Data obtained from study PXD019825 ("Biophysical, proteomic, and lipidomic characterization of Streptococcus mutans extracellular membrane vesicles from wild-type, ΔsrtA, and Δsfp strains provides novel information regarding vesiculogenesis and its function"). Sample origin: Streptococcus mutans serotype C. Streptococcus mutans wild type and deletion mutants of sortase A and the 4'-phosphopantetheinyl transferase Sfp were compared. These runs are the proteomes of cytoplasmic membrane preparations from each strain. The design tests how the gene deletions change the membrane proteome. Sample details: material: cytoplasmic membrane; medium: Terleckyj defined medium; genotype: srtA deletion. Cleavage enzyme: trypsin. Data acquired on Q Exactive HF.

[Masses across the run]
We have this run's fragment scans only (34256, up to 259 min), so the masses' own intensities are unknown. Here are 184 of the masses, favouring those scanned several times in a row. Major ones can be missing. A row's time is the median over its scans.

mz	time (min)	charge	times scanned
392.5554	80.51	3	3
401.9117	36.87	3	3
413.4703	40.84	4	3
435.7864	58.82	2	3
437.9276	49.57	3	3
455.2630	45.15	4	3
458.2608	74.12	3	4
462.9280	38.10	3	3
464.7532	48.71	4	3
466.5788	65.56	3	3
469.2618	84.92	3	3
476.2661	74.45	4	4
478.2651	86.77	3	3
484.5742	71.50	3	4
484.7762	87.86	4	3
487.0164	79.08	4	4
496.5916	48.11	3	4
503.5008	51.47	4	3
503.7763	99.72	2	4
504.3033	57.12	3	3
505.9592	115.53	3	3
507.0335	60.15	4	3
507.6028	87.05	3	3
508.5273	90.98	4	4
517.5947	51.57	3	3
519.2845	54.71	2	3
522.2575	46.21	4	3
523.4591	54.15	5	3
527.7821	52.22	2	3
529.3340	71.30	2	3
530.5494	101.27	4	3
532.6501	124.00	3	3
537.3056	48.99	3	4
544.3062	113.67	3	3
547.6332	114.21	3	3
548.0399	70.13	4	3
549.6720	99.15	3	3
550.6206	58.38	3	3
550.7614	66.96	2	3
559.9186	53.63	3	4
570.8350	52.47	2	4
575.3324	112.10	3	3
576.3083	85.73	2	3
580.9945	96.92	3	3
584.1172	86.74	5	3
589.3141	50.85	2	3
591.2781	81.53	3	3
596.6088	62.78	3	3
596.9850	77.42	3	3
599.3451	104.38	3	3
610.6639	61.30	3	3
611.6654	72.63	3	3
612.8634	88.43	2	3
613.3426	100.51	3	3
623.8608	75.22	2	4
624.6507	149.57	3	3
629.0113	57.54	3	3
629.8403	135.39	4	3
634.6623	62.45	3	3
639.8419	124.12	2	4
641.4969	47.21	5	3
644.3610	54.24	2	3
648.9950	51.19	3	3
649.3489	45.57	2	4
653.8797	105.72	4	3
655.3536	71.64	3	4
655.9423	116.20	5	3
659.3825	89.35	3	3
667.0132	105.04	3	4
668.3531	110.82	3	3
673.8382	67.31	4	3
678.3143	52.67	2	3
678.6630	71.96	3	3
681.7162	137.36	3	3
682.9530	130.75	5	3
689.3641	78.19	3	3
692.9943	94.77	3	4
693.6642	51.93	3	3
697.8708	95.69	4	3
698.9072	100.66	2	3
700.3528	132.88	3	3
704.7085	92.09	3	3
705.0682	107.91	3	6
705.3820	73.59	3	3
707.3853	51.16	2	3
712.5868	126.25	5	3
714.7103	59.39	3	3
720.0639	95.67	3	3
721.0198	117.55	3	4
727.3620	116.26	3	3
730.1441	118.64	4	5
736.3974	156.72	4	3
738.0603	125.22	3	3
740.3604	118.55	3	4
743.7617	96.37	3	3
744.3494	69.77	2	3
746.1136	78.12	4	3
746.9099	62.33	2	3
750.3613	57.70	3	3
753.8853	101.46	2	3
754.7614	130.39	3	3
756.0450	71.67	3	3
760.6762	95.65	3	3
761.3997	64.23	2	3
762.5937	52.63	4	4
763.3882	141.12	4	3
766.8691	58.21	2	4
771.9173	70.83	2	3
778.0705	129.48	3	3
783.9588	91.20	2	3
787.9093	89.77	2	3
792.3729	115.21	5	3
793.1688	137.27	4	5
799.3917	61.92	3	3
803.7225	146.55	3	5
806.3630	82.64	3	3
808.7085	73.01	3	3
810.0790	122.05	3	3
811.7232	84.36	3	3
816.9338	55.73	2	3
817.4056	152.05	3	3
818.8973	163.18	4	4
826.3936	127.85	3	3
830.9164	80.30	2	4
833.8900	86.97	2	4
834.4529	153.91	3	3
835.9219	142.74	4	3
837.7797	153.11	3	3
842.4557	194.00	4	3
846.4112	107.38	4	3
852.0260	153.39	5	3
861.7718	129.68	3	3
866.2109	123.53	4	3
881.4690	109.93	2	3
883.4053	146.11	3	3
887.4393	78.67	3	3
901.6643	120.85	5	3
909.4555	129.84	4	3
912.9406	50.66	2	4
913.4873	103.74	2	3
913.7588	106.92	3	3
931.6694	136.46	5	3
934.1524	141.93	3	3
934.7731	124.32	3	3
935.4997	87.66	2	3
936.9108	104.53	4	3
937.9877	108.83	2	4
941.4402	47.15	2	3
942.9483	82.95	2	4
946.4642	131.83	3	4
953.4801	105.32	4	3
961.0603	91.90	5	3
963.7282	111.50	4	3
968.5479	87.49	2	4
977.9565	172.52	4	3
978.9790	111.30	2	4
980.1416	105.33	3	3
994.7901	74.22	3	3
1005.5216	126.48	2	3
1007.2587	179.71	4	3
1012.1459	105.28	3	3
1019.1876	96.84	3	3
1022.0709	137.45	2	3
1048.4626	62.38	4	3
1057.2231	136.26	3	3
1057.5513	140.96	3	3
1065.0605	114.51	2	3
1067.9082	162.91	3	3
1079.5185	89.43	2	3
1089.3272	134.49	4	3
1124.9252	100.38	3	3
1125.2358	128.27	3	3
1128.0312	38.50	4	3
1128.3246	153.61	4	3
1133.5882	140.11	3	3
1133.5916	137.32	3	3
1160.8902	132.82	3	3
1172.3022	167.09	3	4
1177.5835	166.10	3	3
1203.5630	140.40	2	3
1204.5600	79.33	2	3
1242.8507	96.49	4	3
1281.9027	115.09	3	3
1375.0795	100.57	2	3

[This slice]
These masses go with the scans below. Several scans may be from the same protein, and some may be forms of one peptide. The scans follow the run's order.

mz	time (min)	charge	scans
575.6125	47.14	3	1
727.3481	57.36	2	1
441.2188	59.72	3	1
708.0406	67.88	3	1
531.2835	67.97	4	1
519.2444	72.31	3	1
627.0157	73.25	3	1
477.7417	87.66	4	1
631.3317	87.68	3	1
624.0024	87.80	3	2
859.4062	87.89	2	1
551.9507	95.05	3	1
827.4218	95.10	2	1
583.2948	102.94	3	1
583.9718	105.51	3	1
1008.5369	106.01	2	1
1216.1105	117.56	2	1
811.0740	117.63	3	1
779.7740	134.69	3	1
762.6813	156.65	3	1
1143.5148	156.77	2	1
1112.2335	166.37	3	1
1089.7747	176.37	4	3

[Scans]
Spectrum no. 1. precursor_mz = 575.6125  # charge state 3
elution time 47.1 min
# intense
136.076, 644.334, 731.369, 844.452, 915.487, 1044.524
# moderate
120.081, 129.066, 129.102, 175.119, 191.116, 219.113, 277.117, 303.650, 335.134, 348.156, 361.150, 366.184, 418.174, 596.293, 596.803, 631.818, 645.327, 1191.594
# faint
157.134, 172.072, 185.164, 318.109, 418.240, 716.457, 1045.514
Annotation: y1 175.119; y3 418.240; y5 644.334; y6 731.369; y6^2 366.184; y7 844.452; y8 915.487; y9 1044.524; y10 1191.594; y10^2 596.293; y11^2 631.818; b2 129.066; internal-NG 172.072; internal-AF-CO 191.116; internal-AF 219.113; internal-FE 277.117; internal-NGY 335.134; internal-AFE 348.156; F immonium 120.081; Y immonium 136.076
Possible identities:
* GANGYAFEAISPEKDR (secure, 99%)

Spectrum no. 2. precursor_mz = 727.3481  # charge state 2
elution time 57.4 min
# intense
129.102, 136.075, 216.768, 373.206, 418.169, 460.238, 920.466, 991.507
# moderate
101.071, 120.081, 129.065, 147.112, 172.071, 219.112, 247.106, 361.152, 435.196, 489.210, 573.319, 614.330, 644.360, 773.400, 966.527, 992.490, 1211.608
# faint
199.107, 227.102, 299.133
Compared with scan 1, the neutral mass is about 271.13 Da lighter. Shared peaks include that scan's b2. Shifted by that mass: scan 1's y5 to 373.206 (y3 here), y6 to 460.238 (y4 here), y7 to 573.319 (y5 here), y8 to 644.360 (y6 here), y9 to 773.400 (y7 here).
Annotation: y1 147.112; y3 373.206; y4 460.238; y5 573.319; y6 644.360; y7 773.400; y8 920.466; y9 991.507; b2 129.065; y1-H2O 129.102; a2 101.071; internal-NG 172.071; internal-PE-CO 199.107; internal-AF 219.112; internal-PE 227.102; F immonium 120.081; Y immonium 136.075
Possible identities:
* GANGYAFEAISPEK (secure, 99%)

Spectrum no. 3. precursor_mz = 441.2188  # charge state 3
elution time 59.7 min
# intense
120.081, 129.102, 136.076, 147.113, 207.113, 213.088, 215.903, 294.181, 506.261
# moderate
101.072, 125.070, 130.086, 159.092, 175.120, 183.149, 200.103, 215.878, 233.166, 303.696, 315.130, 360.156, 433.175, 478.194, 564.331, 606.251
Annotation: y1 147.113; y2 294.181; y4 506.261; b2 200.103; b3 315.130; b4 478.194; b5 606.251; y1-H2O 129.102; y1-NH3 130.086; a1 101.072; internal-PD 213.088; internal-PDF 360.156; F immonium 120.081; Y immonium 136.076
Possible identities:
* QADYQPLPDFK (secure, 99%)

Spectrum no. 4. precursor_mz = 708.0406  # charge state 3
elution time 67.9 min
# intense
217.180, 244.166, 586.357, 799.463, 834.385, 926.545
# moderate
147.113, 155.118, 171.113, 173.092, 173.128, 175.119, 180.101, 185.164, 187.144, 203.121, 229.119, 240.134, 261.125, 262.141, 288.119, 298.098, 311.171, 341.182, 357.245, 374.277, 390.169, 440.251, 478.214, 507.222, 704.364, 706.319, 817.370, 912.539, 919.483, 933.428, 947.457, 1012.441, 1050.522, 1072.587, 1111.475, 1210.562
Annotation: y1 147.113; y3 374.277; y5 586.357; y7 799.463; y8 912.539; y9 1072.587; b2 171.113; b9 919.483; b10 1050.522; b11 1210.562; y3-NH3 357.245; b3-H2O 240.134; b4-H2O 311.171; internal-PDK 341.182; internal-VPDK 440.251
Possible identities:
* GLSAFKVESMC[Carbamidomethyl]LNVPDKVK (probable, 90%)

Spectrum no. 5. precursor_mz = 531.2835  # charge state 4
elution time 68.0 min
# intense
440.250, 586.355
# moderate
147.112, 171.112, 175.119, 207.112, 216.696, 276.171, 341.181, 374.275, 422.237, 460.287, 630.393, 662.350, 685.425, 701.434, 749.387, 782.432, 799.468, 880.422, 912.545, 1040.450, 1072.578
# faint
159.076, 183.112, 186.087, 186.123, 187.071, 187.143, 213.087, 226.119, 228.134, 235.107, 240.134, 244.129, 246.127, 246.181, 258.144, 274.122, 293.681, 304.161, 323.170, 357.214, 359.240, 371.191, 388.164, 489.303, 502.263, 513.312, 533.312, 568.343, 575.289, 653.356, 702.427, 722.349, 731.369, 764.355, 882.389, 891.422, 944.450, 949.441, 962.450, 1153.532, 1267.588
Same neutral mass as scan 4, in a different charge state and at about the same time. The peaks in common include scan 4's b2, y1, y3, y5, y7, y8 and y9.
Annotation: y1 147.112; y2 246.181; y3 374.275; y4 489.303; y5 586.355; y5^2 293.681; y6 685.425; y7 799.468; y8 912.545; y9 1072.578; b2 171.112; b3 258.144; y5-H2O 568.343; y7-NH3 782.432; b3-H2O 240.134; internal-PDK 341.181; internal-KVE 357.214; internal-C[Carbamidomethyl]LN 388.164; internal-VPDK 440.250
Possible identities:
* GLSAFKVESMC[Carbamidomethyl]LNVPDKVK (secure, 99%)

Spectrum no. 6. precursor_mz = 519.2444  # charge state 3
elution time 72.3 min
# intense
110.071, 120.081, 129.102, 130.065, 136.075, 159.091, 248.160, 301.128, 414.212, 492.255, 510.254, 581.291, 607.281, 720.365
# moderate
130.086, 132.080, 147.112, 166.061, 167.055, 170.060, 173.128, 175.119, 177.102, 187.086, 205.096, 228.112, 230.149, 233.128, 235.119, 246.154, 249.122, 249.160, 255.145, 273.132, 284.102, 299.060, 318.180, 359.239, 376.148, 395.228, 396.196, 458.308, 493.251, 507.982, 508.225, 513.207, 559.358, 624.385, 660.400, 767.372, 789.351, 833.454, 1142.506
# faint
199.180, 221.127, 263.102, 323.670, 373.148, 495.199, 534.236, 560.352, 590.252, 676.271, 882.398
Annotation: y1 147.112; y2 248.160; y3 395.228; y4 510.254; y5 581.291; y6 767.372; y7 882.398; y9 1142.506; b3 414.212; b6 789.351; y1-H2O 129.102; y1-NH3 130.086; y2-H2O 230.149; b4-H2O 493.251; a2 249.160; internal-FT-CO 221.127; internal-HP 235.119; internal-FT 249.122; internal-DF 263.102; internal-YH-CO 273.132; internal-YH 301.128; internal-DWA 373.148; internal-PYD 376.148; internal-HPYD 513.207; H immonium 110.071; F immonium 120.081; Y immonium 136.075; W immonium 159.091
Possible identities:
* LYHPYDWADFTK (secure, 99%)
Likely also present: SKPHVNIGTIGHVDHGKTTLTAAITTVLAR, charge 6, m/z 518.96; its peaks: y1 175.119; y2 246.154; y3 359.239; y4 458.308; y5 559.358; y6 660.400; b8 833.454

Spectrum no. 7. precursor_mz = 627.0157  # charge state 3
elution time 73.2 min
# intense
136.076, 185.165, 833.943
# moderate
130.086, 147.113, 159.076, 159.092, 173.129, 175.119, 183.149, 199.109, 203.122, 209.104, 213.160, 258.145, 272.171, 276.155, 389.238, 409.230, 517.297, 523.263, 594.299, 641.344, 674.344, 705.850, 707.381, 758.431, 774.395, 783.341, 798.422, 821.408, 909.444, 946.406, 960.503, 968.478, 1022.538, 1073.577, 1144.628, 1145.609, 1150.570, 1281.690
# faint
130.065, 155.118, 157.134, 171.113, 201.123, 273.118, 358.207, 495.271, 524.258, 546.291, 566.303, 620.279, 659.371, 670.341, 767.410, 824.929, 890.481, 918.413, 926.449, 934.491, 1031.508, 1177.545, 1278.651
Annotation: y1 147.113; y2 276.155; y3 389.238; y4 517.297; y6 758.431; y8 960.503; y9 1073.577; y10 1144.628; y11 1281.690; y11^2 641.344; y15^2 798.422; y16^2 833.943; y17^2 890.481; b2 213.160; y1-NH3 130.086; y2-H2O 258.145; y16-H2O^2 824.929; a2 185.165; internal-AS 159.076; internal-GI 171.113; internal-LS-CO 173.129; internal-LS 201.123; internal-HA 209.104; internal-ASGG 273.118
Possible identities:
* VIASGGIHALSDLQQLEK (secure, 99%)

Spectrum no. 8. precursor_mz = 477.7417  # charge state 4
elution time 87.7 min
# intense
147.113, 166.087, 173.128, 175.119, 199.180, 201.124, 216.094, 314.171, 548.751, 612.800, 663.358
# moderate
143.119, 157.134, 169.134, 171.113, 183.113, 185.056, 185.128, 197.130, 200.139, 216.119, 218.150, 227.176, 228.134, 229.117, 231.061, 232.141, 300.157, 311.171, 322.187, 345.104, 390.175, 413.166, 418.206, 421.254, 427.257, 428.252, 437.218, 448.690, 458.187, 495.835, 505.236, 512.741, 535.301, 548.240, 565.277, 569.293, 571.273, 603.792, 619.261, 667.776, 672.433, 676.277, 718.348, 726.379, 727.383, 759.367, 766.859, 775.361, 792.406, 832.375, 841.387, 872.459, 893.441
Annotation: y1 147.113; y2 218.150; y9^2 512.741; y10^2 569.293; y11^2 612.800; y13^2 726.379; y15^2 841.387; b2 227.176; b5 571.273; y2-H2O 200.139; y2-NH3 201.124; y4-NH3 428.252; y6-NH3^2 314.171; y11-H2O^2 603.792; y14-NH3^2 775.361; y15-H2O^2 832.375; a2 199.180; internal-DDN 345.104; internal-IDDN 458.187
Possible identities:
* IIDDNLSLVENAQNLAK and a potassium ion in place of a proton (+37.956 Da), position not fixed by the fragments (probable, 90%)

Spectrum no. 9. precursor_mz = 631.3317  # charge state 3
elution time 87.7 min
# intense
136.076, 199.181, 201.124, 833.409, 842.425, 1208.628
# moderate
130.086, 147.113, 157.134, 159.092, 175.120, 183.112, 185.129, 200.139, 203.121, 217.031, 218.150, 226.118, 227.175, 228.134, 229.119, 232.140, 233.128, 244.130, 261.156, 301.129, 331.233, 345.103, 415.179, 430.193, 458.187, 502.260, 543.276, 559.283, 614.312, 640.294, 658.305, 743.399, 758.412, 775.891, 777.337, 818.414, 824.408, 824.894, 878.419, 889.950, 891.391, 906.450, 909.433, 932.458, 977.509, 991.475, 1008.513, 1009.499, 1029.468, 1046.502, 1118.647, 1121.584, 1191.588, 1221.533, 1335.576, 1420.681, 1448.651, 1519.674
Against scan 8, the neutral mass is about 15.96 Da lighter. Shared peaks include scan 8's b2, y1 and y2. Moved by the same mass, divided by the ion's charge: scan 8's y15^2 to 833.409.
Annotation: y1 147.113; y2 218.150; y3 331.233; y7 758.412; y8 909.433; y9 1008.513; y10 1121.584; y11 1208.628; y14^2 775.891; y15^2 833.409; y16^2 889.950; b2 227.175; y1-NH3 130.086; y2-H2O 200.139; y2-NH3 201.124; y9-NH3 991.475; y11-NH3 1191.588; y15-H2O^2 824.408; y15-NH3^2 824.894; a2 199.181; internal-LA-CO 157.134; internal-LA 185.129; internal-NL 228.134; internal-ID 229.119; internal-DDN 345.103; internal-DNLS 430.193; internal-IDDN 458.187
Possible identities:
* IIDDNLSLVENAQNLAK with a sodium ion in place of a proton (+21.982 Da) (unlocalised) (probable, 90%)

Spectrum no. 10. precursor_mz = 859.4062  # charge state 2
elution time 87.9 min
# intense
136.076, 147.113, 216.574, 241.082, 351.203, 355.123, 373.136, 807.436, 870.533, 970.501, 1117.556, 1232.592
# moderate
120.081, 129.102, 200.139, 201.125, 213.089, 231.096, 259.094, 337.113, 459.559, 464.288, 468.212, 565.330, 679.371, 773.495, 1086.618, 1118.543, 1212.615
Annotation: y1 147.113; y3 351.203; y4 464.288; y5 565.330; y6 679.371; y7 807.436; y8 970.501; y9 1117.556; y10 1232.592; b2 259.094; b3 373.136; y1-H2O 129.102; b2-H2O 241.082; b3-H2O 355.123; b4-H2O 468.212; a2 231.096; F immonium 120.081; Y immonium 136.076
Possible identities:
* EENIDFYQNTLGFK (secure, 99%)

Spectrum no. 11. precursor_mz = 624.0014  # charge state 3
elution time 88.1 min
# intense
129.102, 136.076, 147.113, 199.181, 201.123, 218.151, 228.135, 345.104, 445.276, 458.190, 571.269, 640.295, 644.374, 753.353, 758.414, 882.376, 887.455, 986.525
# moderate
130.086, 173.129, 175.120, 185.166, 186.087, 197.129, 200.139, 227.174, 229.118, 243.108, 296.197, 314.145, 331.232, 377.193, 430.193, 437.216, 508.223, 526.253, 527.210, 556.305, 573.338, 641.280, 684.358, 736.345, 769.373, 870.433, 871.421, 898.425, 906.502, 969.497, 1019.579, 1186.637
Compared with scan 9, the neutral mass is about 21.99 Da lighter. Recurring here: that scan's b2, y1, y2, y3 and y7. Shifted by that mass: that scan's y8 to 887.455, y9 to 986.525, y11 to 1186.637.
Annotation: y1 147.113; y2 218.151; y3 331.232; y4 445.276; y5 573.338; y6 644.374; y7 758.414; y8 887.455; y9 986.525; y11 1186.637; b2 227.174; b5 571.269; b6 684.358; y1-H2O 129.102; y1-NH3 130.086; y2-H2O 200.139; y2-NH3 201.123; y5-NH3 556.305; y8-NH3 870.433; y9-NH3 969.497; a2 199.181; internal-NA 186.087; internal-NL 228.135; internal-ID 229.118; internal-QN 243.108; internal-NAQ 314.145; internal-DDN 345.104; internal-DNLS 430.193; internal-IDDN 458.190
Possible identities:
* IIDDNLSLVENAQNLAK (secure, 99%)

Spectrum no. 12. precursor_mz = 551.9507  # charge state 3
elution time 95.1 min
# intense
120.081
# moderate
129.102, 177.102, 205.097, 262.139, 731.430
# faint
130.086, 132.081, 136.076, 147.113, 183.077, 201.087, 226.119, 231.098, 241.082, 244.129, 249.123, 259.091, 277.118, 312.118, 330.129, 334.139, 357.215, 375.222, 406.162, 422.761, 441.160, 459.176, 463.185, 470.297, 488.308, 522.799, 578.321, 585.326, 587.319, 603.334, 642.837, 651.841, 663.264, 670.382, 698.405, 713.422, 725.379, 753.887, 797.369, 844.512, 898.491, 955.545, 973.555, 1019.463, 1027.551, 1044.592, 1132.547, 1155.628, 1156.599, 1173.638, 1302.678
Annotation: y1 147.113; y2 262.139; y3 375.222; y4 488.308; y5 603.334; y6 731.430; y7 844.512; y7^2 422.761; y8 973.555; y9 1044.592; y9^2 522.799; y10 1173.638; y10^2 587.319; y11 1302.678; y11^2 651.841; y12^2 725.379; y13^2 753.887; b2 205.097; y1-H2O 129.102; y1-NH3 130.086; y2-H2O 244.129; y3-H2O 357.215; y4-H2O 470.297; y5-H2O 585.326; y6-H2O 713.422; y8-H2O 955.545; y10-H2O 1155.628; y10-NH3 1156.599; y10-H2O^2 578.321; y11-H2O^2 642.837; a2 177.102; internal-EA-H2O 183.077; internal-EA 201.087; internal-EE-CO 231.098; internal-EE-H2O 241.082; internal-FE-CO 249.123; internal-EE 259.091; internal-FE 277.118; internal-EEA-H2O 312.118; internal-EEA 330.129; internal-GFE 334.139; internal-FEE 406.162; internal-GFEE 463.185; F immonium 120.081
Possible identities:
* FGFEEAEIKDLLDK (secure, 99%)

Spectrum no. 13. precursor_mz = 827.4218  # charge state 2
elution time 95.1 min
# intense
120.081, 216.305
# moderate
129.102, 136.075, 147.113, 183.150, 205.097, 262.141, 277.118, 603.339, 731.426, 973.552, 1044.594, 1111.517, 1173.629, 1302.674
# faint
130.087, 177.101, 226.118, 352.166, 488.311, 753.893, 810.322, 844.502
The same neutral mass as scan 12, in a different charge state and at about the same time. Shared peaks include that scan's y5, y6, y7, y8, y9, y10, y11 and y13^2.
Annotation: y1 147.113; y2 262.141; y4 488.311; y5 603.339; y6 731.426; y7 844.502; y8 973.552; y9 1044.594; y10 1173.629; y11 1302.674; y13^2 753.893; b2 205.097; b3 352.166; b7 810.322; y1-H2O 129.102; y1-NH3 130.087; a2 177.101; internal-FE 277.118; F immonium 120.081
Possible identities:
* FGFEEAEIKDLLDK (secure, 99%)

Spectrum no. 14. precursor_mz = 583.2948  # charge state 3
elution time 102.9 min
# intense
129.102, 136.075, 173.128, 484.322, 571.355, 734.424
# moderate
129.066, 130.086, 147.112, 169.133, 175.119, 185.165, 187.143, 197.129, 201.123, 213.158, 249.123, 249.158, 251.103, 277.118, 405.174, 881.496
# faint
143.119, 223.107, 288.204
Annotation: y1 175.119; y2 288.204; y4 484.322; y5 571.355; y6 734.424; y7 881.496; b2 201.123; a2 173.128; internal-PV-CO 169.133; internal-VL-CO 185.165; internal-PV 197.129; internal-VL 213.158; internal-YS-CO 223.107; internal-FE-CO 249.123; internal-YS 251.103; internal-FE 277.118; internal-FEQ 405.174; Y immonium 136.075
Possible identities:
* TVFEQMEFYSPVLR as its M+2 isotope (secure, 99%)

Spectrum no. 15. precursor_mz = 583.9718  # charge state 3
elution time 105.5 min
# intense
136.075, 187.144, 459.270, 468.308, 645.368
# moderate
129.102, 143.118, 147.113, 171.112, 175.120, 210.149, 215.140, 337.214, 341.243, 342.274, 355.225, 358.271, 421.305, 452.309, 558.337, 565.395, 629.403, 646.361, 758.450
Annotation: y1 175.120; y4 459.270; y5 558.337; y6 645.368; y7 758.450; b2 215.140; a2 187.144; internal-GI-CO 143.118; internal-GI 171.112; Y immonium 136.075
Possible identities:
* TIEQIEDYLSVGINR (probable, 90%)

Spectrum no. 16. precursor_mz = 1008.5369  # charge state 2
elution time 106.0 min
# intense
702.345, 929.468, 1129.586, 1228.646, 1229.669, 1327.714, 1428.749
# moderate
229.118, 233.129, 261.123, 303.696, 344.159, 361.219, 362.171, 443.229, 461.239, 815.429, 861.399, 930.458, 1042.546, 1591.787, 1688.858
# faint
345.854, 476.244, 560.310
Annotation: y3 361.219; y4 476.244; y6 702.345; y7 815.429; y8 929.468; y9 1042.546; y10 1129.586; y11 1228.646; y12 1327.714; y13 1428.749; y15 1688.858; b2 229.118; internal-PY-CO 233.129; internal-PY 261.123; internal-PYT-H2O 344.159; internal-PYT 362.171; internal-VPYT 461.239; internal-PYTVV 560.310
Possible identities:
* IDVPYTVVSINLPEDSVR (secure, 99%)

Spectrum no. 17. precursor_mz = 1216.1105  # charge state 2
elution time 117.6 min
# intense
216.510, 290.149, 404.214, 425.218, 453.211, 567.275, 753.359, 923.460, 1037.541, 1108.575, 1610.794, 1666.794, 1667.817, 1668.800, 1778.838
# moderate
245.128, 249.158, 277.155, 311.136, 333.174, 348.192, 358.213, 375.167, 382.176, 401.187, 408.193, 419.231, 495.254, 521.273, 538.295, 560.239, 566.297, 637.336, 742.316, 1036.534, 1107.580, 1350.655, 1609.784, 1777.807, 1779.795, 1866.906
Annotation: y3 333.174; y4 404.214; y5 567.275; y6 753.359; y8 923.460; y9 1036.534; y10 1107.580; y14 1609.784; y15 1666.794; b3 290.149; b4 453.211; b5 566.297; b6 637.336; a4 425.218; internal-YL-CO 249.158; internal-YL 277.155; internal-FY 311.136; internal-YLA 348.192; internal-PYN 375.167; internal-AFY 382.176; y9 M+1 1037.541
Possible identities:
* AAFYLAQGPYNQALGLWYAGEK (secure, 99%)

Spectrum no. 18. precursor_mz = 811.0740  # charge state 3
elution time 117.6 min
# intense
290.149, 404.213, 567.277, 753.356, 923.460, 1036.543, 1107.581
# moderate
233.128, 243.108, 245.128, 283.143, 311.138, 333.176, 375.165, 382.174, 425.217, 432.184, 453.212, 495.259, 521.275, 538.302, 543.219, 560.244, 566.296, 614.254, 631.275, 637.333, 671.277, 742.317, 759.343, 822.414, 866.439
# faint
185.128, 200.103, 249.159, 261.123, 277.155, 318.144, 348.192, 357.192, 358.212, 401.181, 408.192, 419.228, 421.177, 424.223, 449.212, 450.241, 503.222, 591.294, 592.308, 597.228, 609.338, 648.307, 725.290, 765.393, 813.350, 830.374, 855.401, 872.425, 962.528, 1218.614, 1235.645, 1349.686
Same neutral mass as scan 17, at another charge and at about the same time. Recurring here: that scan's b6, y3, y4, y5, y6, y8, y9 and y10.
Annotation: y3 333.176; y4 404.213; y5 567.277; y6 753.356; y7 866.439; y8 923.460; y9 1036.543; y10 1107.581; y11 1235.645; y12 1349.686; b3 290.149; b4 453.212; b5 566.296; b6 637.333; b7 765.393; b8 822.414; y11-NH3 1218.614; a4 425.217; a5 538.302; a6 609.338; internal-LA 185.128; internal-AQ 200.103; internal-PY-CO 233.128; internal-NQ 243.108; internal-YL-CO 249.159; internal-PY 261.123; internal-YL 277.155; internal-FY-CO 283.143; internal-FY 311.138; internal-GPY 318.144; internal-YLA 348.192; internal-GLW 357.192; internal-PYN 375.165; internal-AFY 382.174; internal-FYL 424.223; internal-GPYN 432.184; internal-AFYL 495.259; internal-PYNQ 503.222
Possible identities:
* AAFYLAQGPYNQALGLWYAGEK (secure, 99%)

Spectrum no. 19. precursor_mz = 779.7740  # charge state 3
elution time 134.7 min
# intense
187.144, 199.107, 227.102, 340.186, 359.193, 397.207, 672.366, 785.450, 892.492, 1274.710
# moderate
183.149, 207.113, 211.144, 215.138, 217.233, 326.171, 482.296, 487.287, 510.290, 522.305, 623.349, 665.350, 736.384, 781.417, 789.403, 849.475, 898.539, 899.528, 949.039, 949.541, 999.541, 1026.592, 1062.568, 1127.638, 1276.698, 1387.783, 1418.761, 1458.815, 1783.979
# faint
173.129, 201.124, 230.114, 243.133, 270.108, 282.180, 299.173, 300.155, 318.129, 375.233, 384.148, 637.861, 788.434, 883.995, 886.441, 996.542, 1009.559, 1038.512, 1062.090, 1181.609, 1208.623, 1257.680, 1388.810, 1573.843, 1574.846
Annotation: y3 359.193; y4 487.287; y6 672.366; y7 785.450; y8 898.539; y9 1026.592; y10 1127.638; y11 1274.710; y11^2 637.861; y12 1387.783; y13 1458.815; y14 1573.843; y16 1783.979; y16^2 892.492; y17^2 949.039; y19^2 1062.090; b2 215.138; y5-H2O^2 299.173; y9-NH3 1009.559; y11-NH3 1257.680; y16-NH3^2 883.995; a2 187.144; internal-LP-CO 183.149; internal-TP 199.107; internal-LP 211.144; internal-PE 227.102; internal-TQ 230.114; internal-EL 243.133; internal-LDA 300.155; internal-PLD 326.171; internal-PEL 340.186; internal-PLDA 397.207; internal-PLDAI 510.290; internal-PELPLD 665.350; y17^2 M+1 949.541
Possible identities:
* LTPELPLDAIFTQILGQKPDK (secure, 99%)

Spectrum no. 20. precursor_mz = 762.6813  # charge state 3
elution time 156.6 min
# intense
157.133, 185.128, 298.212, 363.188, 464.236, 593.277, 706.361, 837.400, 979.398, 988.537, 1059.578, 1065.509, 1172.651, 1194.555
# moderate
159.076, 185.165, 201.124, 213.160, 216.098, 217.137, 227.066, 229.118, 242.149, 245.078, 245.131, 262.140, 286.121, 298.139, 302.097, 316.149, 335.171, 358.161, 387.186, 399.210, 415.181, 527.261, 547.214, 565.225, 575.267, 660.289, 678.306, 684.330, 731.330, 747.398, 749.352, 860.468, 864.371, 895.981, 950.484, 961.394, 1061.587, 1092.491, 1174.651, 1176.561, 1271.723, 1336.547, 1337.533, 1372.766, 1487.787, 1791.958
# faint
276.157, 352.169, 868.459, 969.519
Annotation: y2 262.140; y3 363.188; y4 464.236; y5 593.277; y6 706.361; y7 837.400; y8 950.484; y9 1065.509; y10 1194.555; b2 159.076; b3 216.098; b6 565.225; b7 678.306; b8 749.352; b9 864.371; b10 979.398; b11 1092.491; b13 1336.547; y5-H2O 575.267; b6-H2O 547.214; b8-H2O 731.330; b10-H2O 961.394; internal-DL-CO 201.124; internal-LM-CO 217.137; internal-ED-H2O 227.066; internal-DL 229.118; internal-ED 245.078; internal-LM 245.131; internal-SDL-H2O 298.139; internal-ADD 302.097; internal-SDL 316.149; internal-DIE 358.161; internal-SDLA 387.186; internal-DLAD 415.181
Possible identities:
* TGGFSDLADDIEDLMLETTDK (secure, 99%)
Likely also present: AIIVADPGMLQFGFVDTVLAQLSLRDEK, charge 4, m/z 762.41; its peaks: b2 185.128; y2 276.157; b3 298.212; y6 747.398; b9 868.459; y8 988.537; y9 1059.578; y11 1271.723

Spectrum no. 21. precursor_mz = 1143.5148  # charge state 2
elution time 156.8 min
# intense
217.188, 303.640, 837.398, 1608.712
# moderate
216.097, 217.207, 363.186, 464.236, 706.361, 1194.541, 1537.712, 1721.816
Same neutral mass as scan 20, in a different charge state and at about the same time. Shared peaks include that scan's b3, y3, y4, y6, y7 and y10.
Annotation: y3 363.186; y4 464.236; y6 706.361; y7 837.398; y10 1194.541; y13 1537.712; y14 1608.712; y15 1721.816; b3 216.097
Possible identities:
* TGGFSDLADDIEDLMLETTDK (probable, 90%)

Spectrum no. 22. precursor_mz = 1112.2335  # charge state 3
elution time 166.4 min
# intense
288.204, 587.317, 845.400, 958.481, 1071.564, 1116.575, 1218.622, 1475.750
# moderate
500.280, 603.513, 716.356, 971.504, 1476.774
Annotation: y2 288.204; y4 500.280; y5 587.317; y6 716.356; y7 845.400; y8 958.481; y9 1071.564; y10 1218.622; y13 1475.750; b9 971.504
Possible identities:
* VLSEENSLVIFGDWAQAGSLFLIEESPDIR (probable, 90%)

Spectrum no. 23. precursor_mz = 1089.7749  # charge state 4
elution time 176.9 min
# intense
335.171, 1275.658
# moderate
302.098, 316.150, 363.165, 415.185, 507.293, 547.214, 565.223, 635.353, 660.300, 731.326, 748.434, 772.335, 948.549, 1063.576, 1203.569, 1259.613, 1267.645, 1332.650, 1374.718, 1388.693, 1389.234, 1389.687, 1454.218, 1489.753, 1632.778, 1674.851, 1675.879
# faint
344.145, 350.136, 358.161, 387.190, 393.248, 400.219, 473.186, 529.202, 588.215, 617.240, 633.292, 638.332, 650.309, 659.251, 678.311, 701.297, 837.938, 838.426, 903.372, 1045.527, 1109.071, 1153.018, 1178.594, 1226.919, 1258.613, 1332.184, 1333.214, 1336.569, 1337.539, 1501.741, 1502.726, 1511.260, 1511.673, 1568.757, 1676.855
Relative to scan 20, the neutral mass is about 2070.05 Da heavier. Recurring here: that scan's b6, b7 and b13.
Annotation: y3 393.248; y4 507.293; y5 635.353; y6 748.434; y8 948.549; y9 1063.576; y10 1178.594; y11 1275.658; y11^2 638.332; y12 1374.718; y13 1489.753; y15 1674.851; y15^2 837.938; y19^2 1109.071; y22^2 1267.645; y23^2 1332.184; y24^2 1388.693; y25^2 1454.218; y28^2 1632.778; y32^3 1226.919; b4 363.165; b6 565.223; b7 678.311; b13 1336.569; b33^3 1203.569; y11-NH3 1258.613; y26-H2O^2 1501.741; b6-H2O 547.214; b7-H2O 660.300; b8-H2O 731.326; a4 335.171; a7 650.309; internal-ADD 302.098; internal-SDL 316.150; internal-DDI 344.145; internal-FSD 350.136; internal-DIE 358.161; internal-GKDV 400.219; internal-DDIE 473.186
Possible identities:
* TGGFSDLADDIEDLMLETTDKWLDGKDVPDDSILQNFVK (secure, 99%)

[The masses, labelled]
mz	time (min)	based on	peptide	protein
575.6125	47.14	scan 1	GANGYAFEAISPEKDR	CppA family protein (A0AAX1K0A5)
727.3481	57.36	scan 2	GANGYAFEAISPEK	CppA family protein (A0AAX1K0A5)
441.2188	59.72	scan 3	QADYQPLPDFK	CppA family protein (A0AAX1K0A5)
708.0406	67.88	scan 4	GLSAFKVESMC[Carbamidomethyl]LNVPDKVK	CppA family protein (A0AAX1K0A5)
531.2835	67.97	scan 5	GLSAFKVESMC[Carbamidomethyl]LNVPDKVK	CppA family protein (A0AAX1K0A5)
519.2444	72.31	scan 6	LYHPYDWADFTK	Endopeptidase (A0AAX1K123)
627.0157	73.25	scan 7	VIASGGIHALSDLQQLEK	hisA
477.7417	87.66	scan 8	IIDDNLSLVENAQNLAK with a potassium ion in place of a proton (+37.956 Da); the site is not settled	a variant or close relative of Endopeptidase (A0AAX1K123)
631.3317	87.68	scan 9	IIDDNLSLVENAQNLAK + a sodium ion in place of a proton (+21.982 Da) (site open)	a variant or close relative of Endopeptidase (A0AAX1K123)
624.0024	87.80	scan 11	IIDDNLSLVENAQNLAK	a variant or close relative of Endopeptidase (A0AAX1K123)
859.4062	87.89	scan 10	EENIDFYQNTLGFK	CppA family protein (A0AAX1K0A5)
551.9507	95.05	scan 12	FGFEEAEIKDLLDK	Endopeptidase (A0AAX1K123)
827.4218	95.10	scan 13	FGFEEAEIKDLLDK	Endopeptidase (A0AAX1K123)
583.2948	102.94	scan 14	TVFEQMEFYSPVLR as its M+2 isotope	CppA family protein (A0AAX1K0A5)
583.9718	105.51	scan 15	TIEQIEDYLSVGINR	hisA
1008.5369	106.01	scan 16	IDVPYTVVSINLPEDSVR	Ferrous iron transport protein A (A0AAX1JZL0)
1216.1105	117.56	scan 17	AAFYLAQGPYNQALGLWYAGEK	Endopeptidase (A0AAX1K123)
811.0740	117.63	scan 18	AAFYLAQGPYNQALGLWYAGEK	Endopeptidase (A0AAX1K123)
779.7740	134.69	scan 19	LTPELPLDAIFTQILGQKPDK	Endopeptidase (A0AAX1K123)
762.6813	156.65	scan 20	TGGFSDLADDIEDLMLETTDK	Endopeptidase (A0AAX1K123)
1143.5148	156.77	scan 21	TGGFSDLADDIEDLMLETTDK	Endopeptidase (A0AAX1K123)
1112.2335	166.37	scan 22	VLSEENSLVIFGDWAQAGSLFLIEESPDIR	CppA family protein (A0AAX1K0A5)
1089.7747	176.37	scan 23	TGGFSDLADDIEDLMLETTDKWLDGKDVPDDSILQNFVK	Endopeptidase (A0AAX1K123)

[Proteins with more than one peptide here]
- Scans 1, 2, 3, 4, 5, 10, 14 and 22: 7 peptides of CppA family protein (IGS65_005875, A0AAX1K0A5). These scans cover residues 2-15, 20-63, 102-117 and 134-163 of its 252 residues.
- Scans 6, 8, 9, 11, 12, 13, 17, 18, 19, 20, 21 and 23: 7 peptides of Endopeptidase (IGS65_006990, A0AAX1K123) or of its close relatives.
- Scans 7 and 15: 2 peptides of 1-(5-phosphoribosyl)-5-[(5-phosphoribosylamino)methylideneamino] imidazole-4-carboxamide isomerase (hisA, Q8DTR2). These scans cover residues 85-99 and 195-212 of its 239 residues.